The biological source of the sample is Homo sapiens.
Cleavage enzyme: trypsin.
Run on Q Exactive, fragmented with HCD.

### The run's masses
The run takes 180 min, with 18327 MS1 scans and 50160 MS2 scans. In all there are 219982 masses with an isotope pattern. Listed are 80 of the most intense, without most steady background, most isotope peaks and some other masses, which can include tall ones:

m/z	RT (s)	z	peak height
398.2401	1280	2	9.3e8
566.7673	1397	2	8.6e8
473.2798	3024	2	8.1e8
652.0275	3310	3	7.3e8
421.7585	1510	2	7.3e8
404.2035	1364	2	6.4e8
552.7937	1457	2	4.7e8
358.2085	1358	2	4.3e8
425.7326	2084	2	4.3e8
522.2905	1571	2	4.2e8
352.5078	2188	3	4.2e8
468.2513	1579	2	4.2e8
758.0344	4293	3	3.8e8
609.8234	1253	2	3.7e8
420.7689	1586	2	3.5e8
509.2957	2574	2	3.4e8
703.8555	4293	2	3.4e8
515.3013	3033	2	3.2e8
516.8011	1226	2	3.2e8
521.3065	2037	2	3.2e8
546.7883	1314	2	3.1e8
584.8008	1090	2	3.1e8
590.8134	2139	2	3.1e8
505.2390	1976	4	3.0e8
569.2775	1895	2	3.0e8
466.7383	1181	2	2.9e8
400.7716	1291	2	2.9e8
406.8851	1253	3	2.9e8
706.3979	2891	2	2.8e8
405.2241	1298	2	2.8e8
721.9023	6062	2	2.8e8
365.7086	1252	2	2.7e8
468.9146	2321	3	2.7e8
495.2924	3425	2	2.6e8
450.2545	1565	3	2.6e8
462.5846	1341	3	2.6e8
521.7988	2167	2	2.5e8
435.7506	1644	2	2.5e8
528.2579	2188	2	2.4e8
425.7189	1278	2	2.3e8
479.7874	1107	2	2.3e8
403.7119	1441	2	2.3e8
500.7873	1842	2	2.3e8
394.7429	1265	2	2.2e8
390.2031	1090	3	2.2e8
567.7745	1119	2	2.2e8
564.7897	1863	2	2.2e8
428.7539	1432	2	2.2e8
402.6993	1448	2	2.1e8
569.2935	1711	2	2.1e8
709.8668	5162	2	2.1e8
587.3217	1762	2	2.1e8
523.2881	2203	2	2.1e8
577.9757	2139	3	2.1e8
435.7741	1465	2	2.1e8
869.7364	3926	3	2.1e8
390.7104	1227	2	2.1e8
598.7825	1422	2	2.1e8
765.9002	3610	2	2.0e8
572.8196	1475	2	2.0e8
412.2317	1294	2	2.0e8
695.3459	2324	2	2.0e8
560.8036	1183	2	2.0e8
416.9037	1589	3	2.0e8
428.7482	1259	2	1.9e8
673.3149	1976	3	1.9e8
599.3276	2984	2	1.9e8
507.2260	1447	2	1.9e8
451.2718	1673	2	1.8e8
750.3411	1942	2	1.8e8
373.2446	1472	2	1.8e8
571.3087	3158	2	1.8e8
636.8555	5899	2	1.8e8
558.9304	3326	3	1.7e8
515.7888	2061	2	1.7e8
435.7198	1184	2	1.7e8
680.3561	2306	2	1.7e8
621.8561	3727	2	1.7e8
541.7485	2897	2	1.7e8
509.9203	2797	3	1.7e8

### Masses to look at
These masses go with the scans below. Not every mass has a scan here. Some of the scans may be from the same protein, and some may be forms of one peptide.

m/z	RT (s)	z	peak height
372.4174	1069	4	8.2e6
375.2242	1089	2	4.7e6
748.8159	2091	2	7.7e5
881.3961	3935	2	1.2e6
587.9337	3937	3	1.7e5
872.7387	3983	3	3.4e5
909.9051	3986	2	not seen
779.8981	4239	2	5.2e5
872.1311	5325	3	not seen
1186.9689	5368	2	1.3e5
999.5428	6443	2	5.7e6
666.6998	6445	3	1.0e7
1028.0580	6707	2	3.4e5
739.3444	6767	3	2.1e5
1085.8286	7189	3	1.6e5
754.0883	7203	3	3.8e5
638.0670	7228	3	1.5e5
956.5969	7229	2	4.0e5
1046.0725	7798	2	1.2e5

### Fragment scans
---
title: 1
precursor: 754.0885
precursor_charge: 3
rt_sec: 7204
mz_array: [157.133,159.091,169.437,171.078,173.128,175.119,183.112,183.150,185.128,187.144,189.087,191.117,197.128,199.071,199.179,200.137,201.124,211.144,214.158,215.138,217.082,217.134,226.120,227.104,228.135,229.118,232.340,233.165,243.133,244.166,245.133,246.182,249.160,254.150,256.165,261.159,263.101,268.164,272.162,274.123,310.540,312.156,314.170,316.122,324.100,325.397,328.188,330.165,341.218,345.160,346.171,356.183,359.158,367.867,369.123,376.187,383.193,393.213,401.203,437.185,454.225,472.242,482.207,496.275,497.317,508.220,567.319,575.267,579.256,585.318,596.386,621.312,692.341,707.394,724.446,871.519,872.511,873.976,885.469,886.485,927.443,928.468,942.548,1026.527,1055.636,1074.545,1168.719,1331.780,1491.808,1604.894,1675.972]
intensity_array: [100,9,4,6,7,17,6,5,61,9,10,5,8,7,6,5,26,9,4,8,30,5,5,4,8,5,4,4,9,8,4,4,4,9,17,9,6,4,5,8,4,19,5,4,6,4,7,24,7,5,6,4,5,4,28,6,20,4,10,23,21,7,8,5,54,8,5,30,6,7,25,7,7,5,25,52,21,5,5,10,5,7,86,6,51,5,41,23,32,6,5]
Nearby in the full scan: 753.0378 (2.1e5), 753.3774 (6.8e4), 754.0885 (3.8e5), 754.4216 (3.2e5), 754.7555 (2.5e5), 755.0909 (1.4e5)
Proposed sequence: ALSELAALC[Carbamidomethyl]YLIAFQVPRPK [firm]
From: E3 SUMO-protein ligase RanBP2 (RANBP2, P49792) (or a close relative)
Labelled peaks:
157.13 → a2
173.13 → internal LS-CO
183.11 → internal LS-H2O
185.13 → b2
189.09 → internal SE-CO
197.13 → internal VP
199.07 → internal SE-H2O
200.14 → internal QV-CO
201.12 → internal LS
215.14 → internal EL-CO
217.08 → internal SE
228.14 → internal QV
243.13 → internal EL
244.17 → y2
249.16 → y4^2
254.15 → b3-H2O
256.17 → internal LAA
272.16 → b3
274.12 → internal LC[Carbamidomethyl]
312.16 → internal LSE-H2O
314.17 → internal ELA
324.10 → internal C[Carbamidomethyl]Y
330.17 → internal LSE
345.16 → internal ALC[Carbamidomethyl]
383.19 → b4-H2O
401.20 → b4
437.19 → internal LC[Carbamidomethyl]Y
496.28 → b5-H2O
497.32 → y4
508.22 → internal ALC[Carbamidomethyl]Y
567.32 → b6-H2O
585.32 → b6
596.39 → y5
724.45 → y6
871.52 → y7
873.98 → y15^2
942.55 → y8
1055.64 → y9
1168.72 → y10
1331.78 → y11
1491.81 → y12
1604.89 → y13

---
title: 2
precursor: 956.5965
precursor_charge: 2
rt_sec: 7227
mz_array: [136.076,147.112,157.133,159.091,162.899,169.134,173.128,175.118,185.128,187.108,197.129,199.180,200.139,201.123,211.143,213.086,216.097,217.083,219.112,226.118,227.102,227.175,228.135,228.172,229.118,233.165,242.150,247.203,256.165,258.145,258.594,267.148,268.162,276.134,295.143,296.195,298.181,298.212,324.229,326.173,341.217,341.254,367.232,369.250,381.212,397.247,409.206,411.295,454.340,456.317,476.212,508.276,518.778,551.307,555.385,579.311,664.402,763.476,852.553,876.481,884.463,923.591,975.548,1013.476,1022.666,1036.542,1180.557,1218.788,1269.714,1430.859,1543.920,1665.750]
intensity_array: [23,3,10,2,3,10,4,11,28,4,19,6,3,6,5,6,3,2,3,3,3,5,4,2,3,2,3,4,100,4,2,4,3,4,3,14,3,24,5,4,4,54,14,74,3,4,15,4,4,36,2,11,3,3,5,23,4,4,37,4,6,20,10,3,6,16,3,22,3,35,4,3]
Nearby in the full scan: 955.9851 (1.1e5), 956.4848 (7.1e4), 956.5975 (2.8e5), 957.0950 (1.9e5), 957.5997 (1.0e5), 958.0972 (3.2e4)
Proposed sequence: LAAIIPDPVVAPSIVPVLK [firm]
From: Cleavage stimulation factor subunit 3 (CSTF3, Q12996)
Labelled peaks:
147.11 → y1
157.13 → a2
169.13 → internal PV-CO
173.13 → internal SI-CO
185.13 → b2
197.13 → internal PV
199.18 → internal II-CO
201.12 → internal SI
211.14 → internal IP
213.09 → internal PD
227.18 → internal II
228.17 → a3
256.17 → b3
296.20 → internal PVV
298.21 → internal AII
324.23 → internal IIP
341.25 → y3-H2O
367.23 → internal PVVA
369.25 → b4
397.25 → internal PSIV
409.21 → internal PDPV
456.32 → y4
508.28 → internal PDPVV
555.39 → y5
579.31 → internal PDPVVA
763.48 → y15-H2O^2
852.55 → y8
923.59 → y9
1022.67 → y10
1218.79 → y12
1430.86 → y14

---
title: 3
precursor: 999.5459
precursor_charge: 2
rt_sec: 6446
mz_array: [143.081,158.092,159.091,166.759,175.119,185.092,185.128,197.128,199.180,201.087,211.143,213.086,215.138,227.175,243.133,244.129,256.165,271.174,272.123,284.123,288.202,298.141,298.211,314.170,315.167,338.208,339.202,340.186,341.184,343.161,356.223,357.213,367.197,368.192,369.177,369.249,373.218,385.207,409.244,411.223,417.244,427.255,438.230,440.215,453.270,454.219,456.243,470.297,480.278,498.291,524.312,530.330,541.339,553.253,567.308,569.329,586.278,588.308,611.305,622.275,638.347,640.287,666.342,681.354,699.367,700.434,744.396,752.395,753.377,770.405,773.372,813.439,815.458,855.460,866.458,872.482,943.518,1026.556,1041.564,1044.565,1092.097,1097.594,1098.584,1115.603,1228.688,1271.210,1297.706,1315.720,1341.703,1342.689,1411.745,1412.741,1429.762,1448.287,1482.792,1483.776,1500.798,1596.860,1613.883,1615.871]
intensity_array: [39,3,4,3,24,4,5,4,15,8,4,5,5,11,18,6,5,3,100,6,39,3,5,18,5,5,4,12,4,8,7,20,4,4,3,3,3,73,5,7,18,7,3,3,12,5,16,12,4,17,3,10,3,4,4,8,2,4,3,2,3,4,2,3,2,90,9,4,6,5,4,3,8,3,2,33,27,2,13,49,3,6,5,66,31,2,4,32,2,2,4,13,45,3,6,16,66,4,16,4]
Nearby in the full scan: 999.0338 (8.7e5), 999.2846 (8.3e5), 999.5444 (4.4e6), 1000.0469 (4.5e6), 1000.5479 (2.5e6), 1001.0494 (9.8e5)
Proposed sequence: AAELIANSLATAGDGLIELR [firm]
From: Prohibitin 1 (PHB1, P35232)
Labelled peaks:
143.08 → b2
158.09 → y1-NH3
175.12 → y1
185.13 → internal IA
199.18 → internal LI-CO
201.09 → internal AE
215.14 → internal EL-CO
227.18 → internal LI
243.13 → internal EL
244.13 → a3
271.17 → y2-NH3
272.12 → b3
288.20 → y2
298.21 → internal LIA
314.17 → internal AEL
315.17 → internal NSL
343.16 → internal GDGL
357.21 → a4
367.20 → b4-H2O
385.21 → b4
417.24 → y3
427.26 → internal AELI
470.30 → a5
480.28 → b5-H2O
498.29 → b5
530.33 → y4
569.33 → b6
666.34 → b7-NH3
700.43 → y6
752.40 → b8-H2O
753.38 → b8-NH3
770.41 → b8
815.46 → y7
855.46 → y8-NH3
866.46 → b9-NH3
872.48 → y8
943.52 → y9
1026.56 → y10-H2O
1044.57 → y10
1097.59 → y11-H2O
1098.58 → y11-NH3
1115.60 → y11
1228.69 → y12
1297.71 → y13-H2O
1315.72 → y13
1411.75 → y14-H2O
1412.74 → y14-NH3
1429.76 → y14
1482.79 → y15-H2O
1483.78 → y15-NH3
1500.80 → y15
1596.86 → y16-NH3
1613.88 → y16

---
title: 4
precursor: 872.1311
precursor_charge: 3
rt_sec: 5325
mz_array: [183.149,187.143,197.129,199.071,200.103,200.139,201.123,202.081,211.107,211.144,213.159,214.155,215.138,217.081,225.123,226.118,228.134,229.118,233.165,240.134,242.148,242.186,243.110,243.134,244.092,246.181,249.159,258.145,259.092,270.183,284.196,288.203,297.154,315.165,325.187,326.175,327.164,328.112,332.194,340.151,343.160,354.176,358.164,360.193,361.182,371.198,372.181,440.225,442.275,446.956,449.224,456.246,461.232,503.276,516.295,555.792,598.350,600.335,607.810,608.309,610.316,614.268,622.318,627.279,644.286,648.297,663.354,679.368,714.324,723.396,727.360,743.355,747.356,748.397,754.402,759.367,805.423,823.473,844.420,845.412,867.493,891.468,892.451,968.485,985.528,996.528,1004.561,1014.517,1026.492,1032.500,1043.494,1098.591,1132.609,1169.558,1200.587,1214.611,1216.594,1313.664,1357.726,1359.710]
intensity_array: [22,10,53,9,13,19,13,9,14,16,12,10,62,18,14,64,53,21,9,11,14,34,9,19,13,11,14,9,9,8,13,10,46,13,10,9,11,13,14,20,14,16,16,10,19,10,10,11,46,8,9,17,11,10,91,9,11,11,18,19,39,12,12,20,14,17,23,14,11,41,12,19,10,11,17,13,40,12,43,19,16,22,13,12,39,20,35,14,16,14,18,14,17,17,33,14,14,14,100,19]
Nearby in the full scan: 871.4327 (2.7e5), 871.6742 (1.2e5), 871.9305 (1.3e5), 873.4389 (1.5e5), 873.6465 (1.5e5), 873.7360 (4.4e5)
Proposed sequence: none found

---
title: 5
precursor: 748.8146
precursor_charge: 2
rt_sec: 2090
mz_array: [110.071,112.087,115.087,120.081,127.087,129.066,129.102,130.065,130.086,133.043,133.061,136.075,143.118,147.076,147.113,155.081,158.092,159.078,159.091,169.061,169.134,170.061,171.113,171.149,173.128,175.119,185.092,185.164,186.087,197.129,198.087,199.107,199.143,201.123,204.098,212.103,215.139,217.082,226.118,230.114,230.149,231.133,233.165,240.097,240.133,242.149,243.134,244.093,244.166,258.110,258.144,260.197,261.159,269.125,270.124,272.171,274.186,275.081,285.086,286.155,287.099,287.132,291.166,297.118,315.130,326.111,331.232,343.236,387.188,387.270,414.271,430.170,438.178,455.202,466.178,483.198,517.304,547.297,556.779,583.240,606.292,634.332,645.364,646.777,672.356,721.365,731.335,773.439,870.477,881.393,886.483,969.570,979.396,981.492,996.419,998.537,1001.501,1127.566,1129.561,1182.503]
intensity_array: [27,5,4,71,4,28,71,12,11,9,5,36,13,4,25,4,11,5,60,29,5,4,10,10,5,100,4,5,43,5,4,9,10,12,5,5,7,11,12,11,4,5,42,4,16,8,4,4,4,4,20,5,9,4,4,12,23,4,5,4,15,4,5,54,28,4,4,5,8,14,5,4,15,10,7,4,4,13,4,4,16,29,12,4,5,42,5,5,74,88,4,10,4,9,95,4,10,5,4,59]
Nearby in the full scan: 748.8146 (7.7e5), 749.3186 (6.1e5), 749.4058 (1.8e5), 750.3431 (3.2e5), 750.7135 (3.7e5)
Proposed sequence: EGQWDC[Carbamidomethyl]SSC[Carbamidomethyl]LVR [firm]
From: E3 SUMO-protein ligase RanBP2 (RANBP2, P49792)
Labelled peaks:
112.09 → immonium R-NH3
133.04 → immonium C(cam)
158.09 → y1-NH3
159.08 → a2
159.09 → immonium W
169.06 → b2-H2O
175.12 → y1
186.09 → internal GQ
274.19 → y2
287.13 → a3
297.12 → b3-H2O
315.13 → b3
387.27 → y3
430.17 → internal QWD
483.20 → b4-H2O
547.30 → y4
583.24 → y9-NH3^2
634.33 → y5
646.78 → y10-H2O^2
721.37 → y6
881.39 → y7
979.40 → y8-NH3
996.42 → y8
1182.50 → y9

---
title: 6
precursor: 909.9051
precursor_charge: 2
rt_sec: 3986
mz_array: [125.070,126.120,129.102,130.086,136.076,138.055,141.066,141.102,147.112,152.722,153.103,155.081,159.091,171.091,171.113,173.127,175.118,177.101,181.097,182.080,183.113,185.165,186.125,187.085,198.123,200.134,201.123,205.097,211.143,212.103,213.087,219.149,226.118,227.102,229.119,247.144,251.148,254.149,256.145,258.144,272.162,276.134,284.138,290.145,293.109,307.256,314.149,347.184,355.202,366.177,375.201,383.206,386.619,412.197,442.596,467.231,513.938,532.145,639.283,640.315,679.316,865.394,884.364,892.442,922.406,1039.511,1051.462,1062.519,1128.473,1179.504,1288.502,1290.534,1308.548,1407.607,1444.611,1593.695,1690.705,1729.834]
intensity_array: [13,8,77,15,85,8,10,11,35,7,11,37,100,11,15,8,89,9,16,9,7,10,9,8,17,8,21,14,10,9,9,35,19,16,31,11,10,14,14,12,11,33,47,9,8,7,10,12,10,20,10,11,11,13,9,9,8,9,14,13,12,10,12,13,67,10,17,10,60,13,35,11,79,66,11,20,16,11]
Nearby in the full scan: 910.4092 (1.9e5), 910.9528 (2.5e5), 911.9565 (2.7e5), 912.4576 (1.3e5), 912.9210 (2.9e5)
Proposed sequence: [Carbamidomethyl]-APWVEQEGPEYWDR [fair]
From: HLA class I histocompatibility antigen, C alpha chain (HLA-C, P10321), if the peptide is right
Labelled peaks:
136.08 → immonium Y
159.09 → immonium W
175.12 → y1
198.12 → a2
226.12 → b2
290.15 → y2
383.21 → internal PWV
412.20 → b3
639.28 → y4
640.32 → b5
922.41 → y7
1179.50 → y9
1290.53 → y10-H2O
1308.55 → y10
1407.61 → y11
1593.70 → y12

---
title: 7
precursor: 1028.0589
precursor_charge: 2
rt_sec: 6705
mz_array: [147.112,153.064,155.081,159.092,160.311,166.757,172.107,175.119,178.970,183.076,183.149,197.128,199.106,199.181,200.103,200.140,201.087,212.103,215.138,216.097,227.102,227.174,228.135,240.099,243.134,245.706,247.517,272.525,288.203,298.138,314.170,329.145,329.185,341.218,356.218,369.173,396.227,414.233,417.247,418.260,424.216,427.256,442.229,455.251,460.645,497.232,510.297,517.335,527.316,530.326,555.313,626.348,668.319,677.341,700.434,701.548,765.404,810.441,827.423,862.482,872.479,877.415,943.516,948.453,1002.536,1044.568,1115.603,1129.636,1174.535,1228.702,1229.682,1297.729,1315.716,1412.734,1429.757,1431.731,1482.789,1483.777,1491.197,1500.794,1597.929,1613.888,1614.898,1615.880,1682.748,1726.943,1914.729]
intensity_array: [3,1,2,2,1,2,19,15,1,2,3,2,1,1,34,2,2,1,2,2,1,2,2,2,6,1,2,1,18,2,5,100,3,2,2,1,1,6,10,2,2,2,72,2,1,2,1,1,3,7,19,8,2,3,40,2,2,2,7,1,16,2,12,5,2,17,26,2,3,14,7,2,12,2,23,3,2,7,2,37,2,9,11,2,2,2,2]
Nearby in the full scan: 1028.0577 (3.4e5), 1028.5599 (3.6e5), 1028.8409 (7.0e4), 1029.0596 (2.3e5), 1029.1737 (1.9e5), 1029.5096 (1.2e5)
Relative to scan 3, the neutral mass is about 57.03 Da heavier. Shared peaks include that scan's y9, y10, y11, y12, y13, y14, y15 and y16. Shifted by that mass: that scan's b2 to 200.10, b3 to 329.15, b4 to 442.23, b5 to 555.31, b6 to 626.35.
Proposed sequence: [Carbamidomethyl]-AAELIANSLATAGDGLIELR [fair]
From: Prohibitin 1 (PHB1, P35232), if the peptide is right
Labelled peaks:
172.11 → a2
175.12 → y1
183.08 → internal AE-H2O
199.18 → internal LI-CO
200.10 → b2
201.09 → internal AE
215.14 → internal EL-CO
227.17 → internal LI
243.13 → internal EL
288.20 → y2
314.17 → internal AEL
329.15 → b3
356.22 → internal ELI
414.23 → a4
417.25 → y3
424.22 → b4-H2O
427.26 → internal AELI
442.23 → b4
527.32 → a5
530.33 → y4
555.31 → b5
626.35 → b6
700.43 → y6
827.42 → b8
872.48 → y8
943.52 → y9
1044.57 → y10
1115.60 → y11
1228.70 → y12
1315.72 → y13
1412.73 → y14-NH3
1429.76 → y14
1482.79 → y15-H2O
1483.78 → y15-NH3
1500.79 → y15
1613.89 → y16
1614.90 → y16 isotope

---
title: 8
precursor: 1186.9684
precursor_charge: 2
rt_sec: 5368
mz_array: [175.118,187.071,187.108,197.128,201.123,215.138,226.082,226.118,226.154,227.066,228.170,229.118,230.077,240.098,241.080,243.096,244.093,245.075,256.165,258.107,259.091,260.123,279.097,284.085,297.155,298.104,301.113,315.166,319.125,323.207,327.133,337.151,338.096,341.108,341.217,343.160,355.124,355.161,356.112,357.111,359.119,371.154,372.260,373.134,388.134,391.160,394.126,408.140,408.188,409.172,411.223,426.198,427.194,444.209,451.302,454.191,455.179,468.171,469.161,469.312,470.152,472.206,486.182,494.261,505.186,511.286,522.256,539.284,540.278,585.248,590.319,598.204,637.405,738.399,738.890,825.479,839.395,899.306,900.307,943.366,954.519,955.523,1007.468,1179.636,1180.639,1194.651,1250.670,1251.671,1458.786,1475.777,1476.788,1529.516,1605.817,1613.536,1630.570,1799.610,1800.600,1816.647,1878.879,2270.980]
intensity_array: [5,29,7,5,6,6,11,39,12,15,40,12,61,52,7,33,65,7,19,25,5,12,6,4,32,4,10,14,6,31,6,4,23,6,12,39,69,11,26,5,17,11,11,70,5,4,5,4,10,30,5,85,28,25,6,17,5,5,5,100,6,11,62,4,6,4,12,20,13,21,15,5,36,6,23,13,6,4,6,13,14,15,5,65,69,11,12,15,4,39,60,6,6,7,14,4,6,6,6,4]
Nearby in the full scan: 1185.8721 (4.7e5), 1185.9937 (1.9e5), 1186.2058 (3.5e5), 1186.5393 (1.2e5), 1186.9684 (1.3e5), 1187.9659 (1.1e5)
Proposed sequence: DNLTLWTSENQGDEGDAGEGEN with a sodium ion in place of a proton (+21.982 Da); the site is not settled [good]
From: 14-3-3 protein beta/alpha (YWHAB, P31946)
Labelled peaks:
230.08 → b2
284.09 → y2
315.17 → a3
341.11 → y3
343.16 → b3
426.20 → b4-H2O
444.21 → b4
470.15 → y4
539.28 → b5-H2O
598.20 → y6
899.31 → y9
1529.52 → y15
1613.54 → y16-NH3
1630.57 → y16
1799.61 → y17-NH3
1800.60 → y17-NH3 isotope
1816.65 → y17

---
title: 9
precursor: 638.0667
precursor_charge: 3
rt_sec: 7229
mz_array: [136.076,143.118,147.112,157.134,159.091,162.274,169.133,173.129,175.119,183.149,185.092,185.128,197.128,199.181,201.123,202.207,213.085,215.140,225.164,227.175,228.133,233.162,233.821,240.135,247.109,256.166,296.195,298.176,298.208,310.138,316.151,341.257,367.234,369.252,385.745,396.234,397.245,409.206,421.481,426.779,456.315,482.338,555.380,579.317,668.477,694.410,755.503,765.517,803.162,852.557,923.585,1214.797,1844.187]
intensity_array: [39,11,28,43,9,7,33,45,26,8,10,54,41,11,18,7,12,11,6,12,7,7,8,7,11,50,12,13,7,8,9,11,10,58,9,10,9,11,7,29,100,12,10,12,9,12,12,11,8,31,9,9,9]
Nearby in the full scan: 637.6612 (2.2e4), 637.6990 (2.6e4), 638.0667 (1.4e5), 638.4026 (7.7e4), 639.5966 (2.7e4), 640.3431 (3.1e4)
The same neutral mass as scan 2, in a different charge state and at about the same time. The peaks in common include that scan's b2, b3, b4, y1, y4, y5, y8 and y9.
Proposed sequence: LAAIIPDPVVAPSIVPVLK [firm]
From: Cleavage stimulation factor subunit 3 (CSTF3, Q12996)
Labelled peaks:
147.11 → y1
157.13 → a2
169.13 → internal PV-CO
173.13 → internal SI-CO
185.09 → internal PS
185.13 → b2
197.13 → internal PV
199.18 → internal II-CO
201.12 → internal SI
213.09 → internal PD
227.18 → internal II
256.17 → b3
296.20 → internal PVV
298.18 → internal PSI
310.14 → internal PDP
341.26 → y3-H2O
367.23 → internal PVVA
369.25 → b4
397.25 → internal PSIV
409.21 → internal PDPV
426.78 → y8^2
456.32 → y4
482.34 → b5
555.38 → y5
668.48 → y6
694.41 → b7
755.50 → y7
852.56 → y8
923.59 → y9

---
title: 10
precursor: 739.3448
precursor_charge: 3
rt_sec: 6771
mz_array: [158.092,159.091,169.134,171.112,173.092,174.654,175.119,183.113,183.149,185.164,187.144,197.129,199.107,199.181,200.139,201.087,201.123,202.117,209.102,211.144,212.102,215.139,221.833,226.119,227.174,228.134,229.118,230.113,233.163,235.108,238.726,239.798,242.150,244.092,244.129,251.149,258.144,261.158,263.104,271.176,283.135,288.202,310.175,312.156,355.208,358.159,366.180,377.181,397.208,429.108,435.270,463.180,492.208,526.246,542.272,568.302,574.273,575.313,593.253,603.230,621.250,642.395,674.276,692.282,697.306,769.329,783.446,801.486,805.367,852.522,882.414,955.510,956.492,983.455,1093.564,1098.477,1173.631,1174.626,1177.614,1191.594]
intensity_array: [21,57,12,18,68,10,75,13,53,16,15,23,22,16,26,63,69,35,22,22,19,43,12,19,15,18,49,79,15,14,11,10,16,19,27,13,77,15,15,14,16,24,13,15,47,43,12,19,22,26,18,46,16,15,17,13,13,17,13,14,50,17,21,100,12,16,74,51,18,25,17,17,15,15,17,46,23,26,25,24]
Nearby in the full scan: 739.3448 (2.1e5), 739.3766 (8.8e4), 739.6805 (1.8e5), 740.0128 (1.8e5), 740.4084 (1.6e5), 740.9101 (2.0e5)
Proposed sequence: [Carbamidomethyl]-TAFDEAIAELDTLNEESYK [fair]
From: 14-3-3 protein beta/alpha (YWHAB, P31946), if the peptide is right
Labelled peaks:
199.11 → y3^2
202.12 → a2
212.10 → b2-H2O
230.11 → b2
310.18 → y2
358.16 → internal ELD
377.18 → b3
397.21 → y3
463.18 → internal AFDE
492.21 → b4
526.25 → y4
593.25 → a5
603.23 → b5-H2O
621.25 → b5
674.28 → b6-H2O
692.28 → b6
769.33 → y6
805.37 → b7
882.41 → y7
983.46 → y8
1098.48 → y9

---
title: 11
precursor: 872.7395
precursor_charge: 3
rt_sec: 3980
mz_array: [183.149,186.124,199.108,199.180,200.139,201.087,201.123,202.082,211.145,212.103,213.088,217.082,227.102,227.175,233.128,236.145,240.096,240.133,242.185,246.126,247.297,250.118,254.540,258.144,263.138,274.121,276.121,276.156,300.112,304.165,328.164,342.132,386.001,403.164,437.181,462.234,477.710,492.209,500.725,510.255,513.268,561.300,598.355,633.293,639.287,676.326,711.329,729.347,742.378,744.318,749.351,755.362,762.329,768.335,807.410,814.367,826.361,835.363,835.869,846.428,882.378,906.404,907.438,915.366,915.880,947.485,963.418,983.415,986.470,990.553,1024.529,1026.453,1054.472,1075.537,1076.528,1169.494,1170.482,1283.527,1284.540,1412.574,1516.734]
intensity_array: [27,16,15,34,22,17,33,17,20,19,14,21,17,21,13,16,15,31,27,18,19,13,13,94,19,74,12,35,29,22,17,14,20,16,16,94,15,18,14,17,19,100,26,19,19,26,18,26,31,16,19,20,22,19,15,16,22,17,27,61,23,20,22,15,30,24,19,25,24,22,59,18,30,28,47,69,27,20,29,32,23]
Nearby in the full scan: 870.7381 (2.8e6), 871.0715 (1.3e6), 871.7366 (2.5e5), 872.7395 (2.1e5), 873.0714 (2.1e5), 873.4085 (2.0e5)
Proposed sequence: C[Pyro-carbamidomethyl]RPLEENTADNEKEC[Carbamidomethyl]IIVWEK [fair]
From: E3 SUMO-protein ligase RanBP2 (RANBP2, P49792), if the peptide is right
Labelled peaks:
258.14 → y2-H2O
276.16 → y2
300.11 → b2
403.16 → internal EC[Carbamidomethyl]I
462.23 → y3
492.21 → b8^2
510.26 → b4
561.30 → y4
639.29 → b5
762.33 → b13-NH3^2
768.34 → b6
826.36 → b14-H2O^2
835.36 → b14^2
835.87 → b14^2 isotope
882.38 → b7
915.37 → b15^2
947.49 → y7
963.42 → b16-NH3^2
983.42 → b8
1054.47 → b9
1076.53 → y8
1169.49 → b10
1283.53 → b11
1284.54 → b11 isotope
1412.57 → b12

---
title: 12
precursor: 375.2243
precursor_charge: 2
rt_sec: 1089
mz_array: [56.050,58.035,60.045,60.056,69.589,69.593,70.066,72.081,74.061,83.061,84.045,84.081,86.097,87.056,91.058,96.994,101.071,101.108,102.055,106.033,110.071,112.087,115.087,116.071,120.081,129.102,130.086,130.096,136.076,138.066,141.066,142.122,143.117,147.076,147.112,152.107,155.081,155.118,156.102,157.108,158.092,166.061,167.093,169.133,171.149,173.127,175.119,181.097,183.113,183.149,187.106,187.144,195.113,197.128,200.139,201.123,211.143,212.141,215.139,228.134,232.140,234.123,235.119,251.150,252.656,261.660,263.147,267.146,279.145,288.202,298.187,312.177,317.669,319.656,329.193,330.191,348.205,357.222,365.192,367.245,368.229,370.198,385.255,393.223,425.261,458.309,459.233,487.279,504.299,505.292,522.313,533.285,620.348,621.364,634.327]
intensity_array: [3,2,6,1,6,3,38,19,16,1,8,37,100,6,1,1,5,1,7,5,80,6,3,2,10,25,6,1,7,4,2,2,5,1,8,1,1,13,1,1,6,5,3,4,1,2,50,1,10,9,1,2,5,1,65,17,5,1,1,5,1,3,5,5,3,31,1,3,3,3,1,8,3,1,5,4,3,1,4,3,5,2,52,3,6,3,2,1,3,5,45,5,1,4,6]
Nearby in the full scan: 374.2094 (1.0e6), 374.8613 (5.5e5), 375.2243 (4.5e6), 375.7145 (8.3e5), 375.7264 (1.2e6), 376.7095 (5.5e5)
Proposed sequence: GLGHPLR [fair]
From: Endothelial PAS domain-containing protein 1 (EPAS1, Q99814), if the peptide is right
Labelled peaks:
70.07 → immonium P
86.10 → immonium L/I
110.07 → immonium H
112.09 → immonium R-NH3
143.12 → a2
157.11 → y1-H2O
158.09 → y1-NH3
175.12 → y1
183.15 → internal PL-CO
200.14 → a3
211.14 → internal PL
228.13 → b3
235.12 → internal HP
261.66 → y4^2
288.20 → y2
348.21 → internal HPL
365.19 → b4
367.25 → y3-H2O
368.23 → y3-NH3
385.26 → y3
504.30 → y4-H2O
505.29 → y4-NH3
522.31 → y4

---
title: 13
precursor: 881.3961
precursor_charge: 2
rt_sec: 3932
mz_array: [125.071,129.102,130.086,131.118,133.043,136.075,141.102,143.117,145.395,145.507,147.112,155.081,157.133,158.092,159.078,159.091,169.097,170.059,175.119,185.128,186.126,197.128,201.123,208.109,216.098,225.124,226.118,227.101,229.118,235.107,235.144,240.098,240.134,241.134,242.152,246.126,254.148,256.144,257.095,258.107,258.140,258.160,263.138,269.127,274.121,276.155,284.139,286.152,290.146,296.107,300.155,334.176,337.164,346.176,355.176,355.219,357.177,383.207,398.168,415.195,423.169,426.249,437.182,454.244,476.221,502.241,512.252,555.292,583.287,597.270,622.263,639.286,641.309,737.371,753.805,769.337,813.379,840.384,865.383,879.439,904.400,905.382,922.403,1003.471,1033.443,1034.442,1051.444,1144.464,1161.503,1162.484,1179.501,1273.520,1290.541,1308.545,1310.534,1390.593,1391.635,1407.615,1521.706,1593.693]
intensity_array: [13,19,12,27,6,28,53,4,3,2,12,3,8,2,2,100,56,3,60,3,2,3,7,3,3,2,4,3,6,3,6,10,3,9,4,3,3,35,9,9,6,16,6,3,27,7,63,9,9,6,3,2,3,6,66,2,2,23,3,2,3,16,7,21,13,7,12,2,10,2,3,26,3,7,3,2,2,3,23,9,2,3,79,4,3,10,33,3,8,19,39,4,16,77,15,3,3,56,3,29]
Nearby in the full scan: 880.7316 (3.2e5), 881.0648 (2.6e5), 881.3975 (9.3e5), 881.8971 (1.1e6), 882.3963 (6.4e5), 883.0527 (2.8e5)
Proposed sequence: APWVEQEGPEYWDR [firm]
From: HLA class I histocompatibility antigen, C alpha chain (HLA-C, P10321)
Labelled peaks:
136.08 → immonium Y
141.10 → a2
155.08 → internal GP
158.09 → y1-NH3
159.09 → immonium W
169.10 → b2
175.12 → y1
201.12 → internal VE-CO
227.10 → internal PE
229.12 → internal VE
240.10 → internal EQ-H2O
256.14 → internal PW-CO
258.11 → internal EQ
258.16 → internal WV-CO
284.14 → internal PW
286.15 → internal WV
290.15 → y2
337.16 → b3-H2O
355.18 → b3
357.18 → internal VEQ
383.21 → internal PWV
415.20 → internal WVE
426.25 → a4
454.24 → b4
476.22 → y3
512.25 → internal PWVE
555.29 → a5
583.29 → b5
622.26 → y4-NH3
639.29 → y4
840.38 → b7
865.38 → y6
904.40 → y7-H2O
905.38 → y7-NH3
922.40 → y7
1033.44 → y8-H2O
1051.44 → y8
1161.50 → y9-H2O
1162.48 → y9-NH3
1179.50 → y9
1290.54 → y10-H2O
1308.55 → y10
1390.59 → y11-NH3
1407.62 → y11
1593.69 → y12

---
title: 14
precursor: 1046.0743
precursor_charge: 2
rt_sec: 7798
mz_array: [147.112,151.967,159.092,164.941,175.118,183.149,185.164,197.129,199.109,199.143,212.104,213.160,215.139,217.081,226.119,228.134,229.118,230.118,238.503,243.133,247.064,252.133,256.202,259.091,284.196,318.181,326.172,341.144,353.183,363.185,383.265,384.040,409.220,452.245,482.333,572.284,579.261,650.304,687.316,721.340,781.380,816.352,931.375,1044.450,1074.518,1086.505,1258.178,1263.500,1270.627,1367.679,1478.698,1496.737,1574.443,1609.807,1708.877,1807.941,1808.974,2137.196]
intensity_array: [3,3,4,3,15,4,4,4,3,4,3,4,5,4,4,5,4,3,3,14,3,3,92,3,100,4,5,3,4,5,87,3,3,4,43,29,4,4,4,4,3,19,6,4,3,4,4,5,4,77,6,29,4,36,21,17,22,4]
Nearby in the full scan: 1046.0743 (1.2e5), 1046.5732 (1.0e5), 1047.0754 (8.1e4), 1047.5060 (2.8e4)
Proposed sequence: [Carbamidomethyl]-ILVVIEPLLIDEDYYAR [fair]
From: Splicing factor 3B subunit 1 (SF3B1, O75533), if the peptide is right
Labelled peaks:
175.12 → y1
185.16 → internal LV-CO
199.14 → internal VV
213.16 → internal LV
215.14 → internal IE-CO
229.12 → internal ID
243.13 → internal IE
256.20 → a2
284.20 → b2
383.27 → b3
409.22 → y3
482.33 → b4
572.28 → y4
687.32 → y5
816.35 → y6
931.38 → y7
1044.45 → y8
1270.63 → y10
1367.68 → y11
1478.70 → y12-H2O
1496.74 → y12
1609.81 → y13
1708.88 → y14
1807.94 → y15

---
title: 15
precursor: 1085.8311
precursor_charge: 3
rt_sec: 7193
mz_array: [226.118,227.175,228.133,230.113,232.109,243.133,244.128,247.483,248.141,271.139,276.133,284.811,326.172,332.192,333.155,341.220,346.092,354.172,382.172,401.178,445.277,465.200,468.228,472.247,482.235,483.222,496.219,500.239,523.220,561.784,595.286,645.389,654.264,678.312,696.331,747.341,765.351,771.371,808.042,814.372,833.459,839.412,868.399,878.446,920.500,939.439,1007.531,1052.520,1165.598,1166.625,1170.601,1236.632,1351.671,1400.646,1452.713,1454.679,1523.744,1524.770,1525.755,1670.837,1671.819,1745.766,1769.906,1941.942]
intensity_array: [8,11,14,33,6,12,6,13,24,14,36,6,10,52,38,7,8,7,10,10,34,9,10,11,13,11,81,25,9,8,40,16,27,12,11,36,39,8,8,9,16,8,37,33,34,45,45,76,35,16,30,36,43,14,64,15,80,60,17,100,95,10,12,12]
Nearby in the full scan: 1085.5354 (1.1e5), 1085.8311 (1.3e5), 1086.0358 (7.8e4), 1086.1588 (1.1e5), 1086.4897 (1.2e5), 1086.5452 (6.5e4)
Proposed sequence: [Carbamidomethyl]-FAGYVTSIAATELEDDDDDYSSSTSLLGQK [tentative]
From: Splicing factor 3B subunit 1 (SF3B1, O75533), if the peptide is right
Labelled peaks:
226.12 → internal AAT-H2O
244.13 → internal AAT
248.14 → a2
276.13 → b2
332.19 → y3
333.16 → b3
445.28 → y4
496.22 → b4
595.29 → b5
645.39 → y6
678.31 → b6-H2O
696.33 → b6
765.35 → b7-H2O
833.46 → y8
878.45 → b8-H2O
920.50 → y9
1007.53 → y10
1170.60 → y11
1400.65 → y13

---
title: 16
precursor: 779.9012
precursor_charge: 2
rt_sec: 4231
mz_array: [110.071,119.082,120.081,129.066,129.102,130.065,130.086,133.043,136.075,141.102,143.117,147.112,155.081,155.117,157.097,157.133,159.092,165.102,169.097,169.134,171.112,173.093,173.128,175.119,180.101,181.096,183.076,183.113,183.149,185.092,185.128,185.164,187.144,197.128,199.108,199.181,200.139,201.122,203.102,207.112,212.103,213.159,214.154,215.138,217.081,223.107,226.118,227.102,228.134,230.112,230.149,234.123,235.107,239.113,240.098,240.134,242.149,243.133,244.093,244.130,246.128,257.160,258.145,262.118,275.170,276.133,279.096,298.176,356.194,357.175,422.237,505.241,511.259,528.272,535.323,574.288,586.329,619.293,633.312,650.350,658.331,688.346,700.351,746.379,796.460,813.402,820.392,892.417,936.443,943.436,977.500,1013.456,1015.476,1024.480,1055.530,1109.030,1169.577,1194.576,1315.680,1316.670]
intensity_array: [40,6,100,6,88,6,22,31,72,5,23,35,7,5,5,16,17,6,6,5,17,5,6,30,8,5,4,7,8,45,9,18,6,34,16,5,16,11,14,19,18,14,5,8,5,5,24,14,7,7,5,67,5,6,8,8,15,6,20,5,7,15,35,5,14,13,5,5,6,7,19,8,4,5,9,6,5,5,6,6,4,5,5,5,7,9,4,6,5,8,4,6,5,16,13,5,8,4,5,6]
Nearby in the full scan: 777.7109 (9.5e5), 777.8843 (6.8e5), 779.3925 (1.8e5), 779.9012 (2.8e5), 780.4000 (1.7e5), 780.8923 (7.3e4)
Proposed sequence: [Carbamidomethyl]-GFKDQIYDIFQK [fair]
From: Eukaryotic initiation factor 4A-I (EIF4A1, P60842), if the peptide is right
Labelled peaks:
120.08 → immonium F
129.10 → y1-H2O
130.09 → y1-NH3
136.08 → immonium Y
147.11 → y1
234.12 → a2
257.16 → y2-H2O
258.15 → y2-NH3
262.12 → b2
275.17 → y2
357.18 → internal DQI
422.24 → y3
505.24 → b4
535.32 → y4
650.35 → y5
746.38 → b6
813.40 → y6
892.42 → b7-NH3
1024.48 → b8
1169.58 → y9

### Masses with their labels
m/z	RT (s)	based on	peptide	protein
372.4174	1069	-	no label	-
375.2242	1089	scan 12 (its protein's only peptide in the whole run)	GLGHPLR (uncertain)	EPAS1, if the peptide is right (rests on one peptide)
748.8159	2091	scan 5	EGQWDC[Carbamidomethyl]SSC[Carbamidomethyl]LVR	RANBP2
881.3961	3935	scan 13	APWVEQEGPEYWDR	HLA-C
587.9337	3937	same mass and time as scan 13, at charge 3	APWVEQEGPEYWDR	HLA-C
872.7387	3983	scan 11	C[Pyro-carbamidomethyl]RPLEENTADNEKEC[Carbamidomethyl]IIVWEK (uncertain)	RANBP2, if the peptide is right
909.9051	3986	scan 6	[Carbamidomethyl]-APWVEQEGPEYWDR (uncertain)	HLA-C, if the peptide is right
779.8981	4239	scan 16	[Carbamidomethyl]-GFKDQIYDIFQK (uncertain)	EIF4A1, if the peptide is right
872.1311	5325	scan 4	no label	-
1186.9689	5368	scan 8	DNLTLWTSENQGDEGDAGEGEN plus a sodium ion in place of a proton (+21.982 Da), site not determined	YWHAB
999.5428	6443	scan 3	AAELIANSLATAGDGLIELR	PHB1
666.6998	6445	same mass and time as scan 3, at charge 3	AAELIANSLATAGDGLIELR	PHB1
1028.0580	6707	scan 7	[Carbamidomethyl]-AAELIANSLATAGDGLIELR (uncertain)	PHB1, if the peptide is right
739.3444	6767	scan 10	[Carbamidomethyl]-TAFDEAIAELDTLNEESYK (uncertain)	YWHAB, if the peptide is right
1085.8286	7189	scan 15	[Carbamidomethyl]-FAGYVTSIAATELEDDDDDYSSSTSLLGQK (only a guess)	SF3B1, if the peptide is right
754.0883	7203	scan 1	ALSELAALC[Carbamidomethyl]YLIAFQVPRPK	RANBP2 (or a close relative)
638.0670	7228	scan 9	LAAIIPDPVVAPSIVPVLK	CSTF3
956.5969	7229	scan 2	LAAIIPDPVVAPSIVPVLK	CSTF3
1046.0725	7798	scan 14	[Carbamidomethyl]-ILVVIEPLLIDEDYYAR (uncertain)	SF3B1, if the peptide is right

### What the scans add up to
- Scans 1 and 5: 2 peptides of E3 SUMO-protein ligase RanBP2 (RANBP2, P49792). These scans cover residues 311-330 and 1544-1555 of its 3224 residues. 1 of the peptides could also come from a close relative. Scan 11 may belong here too.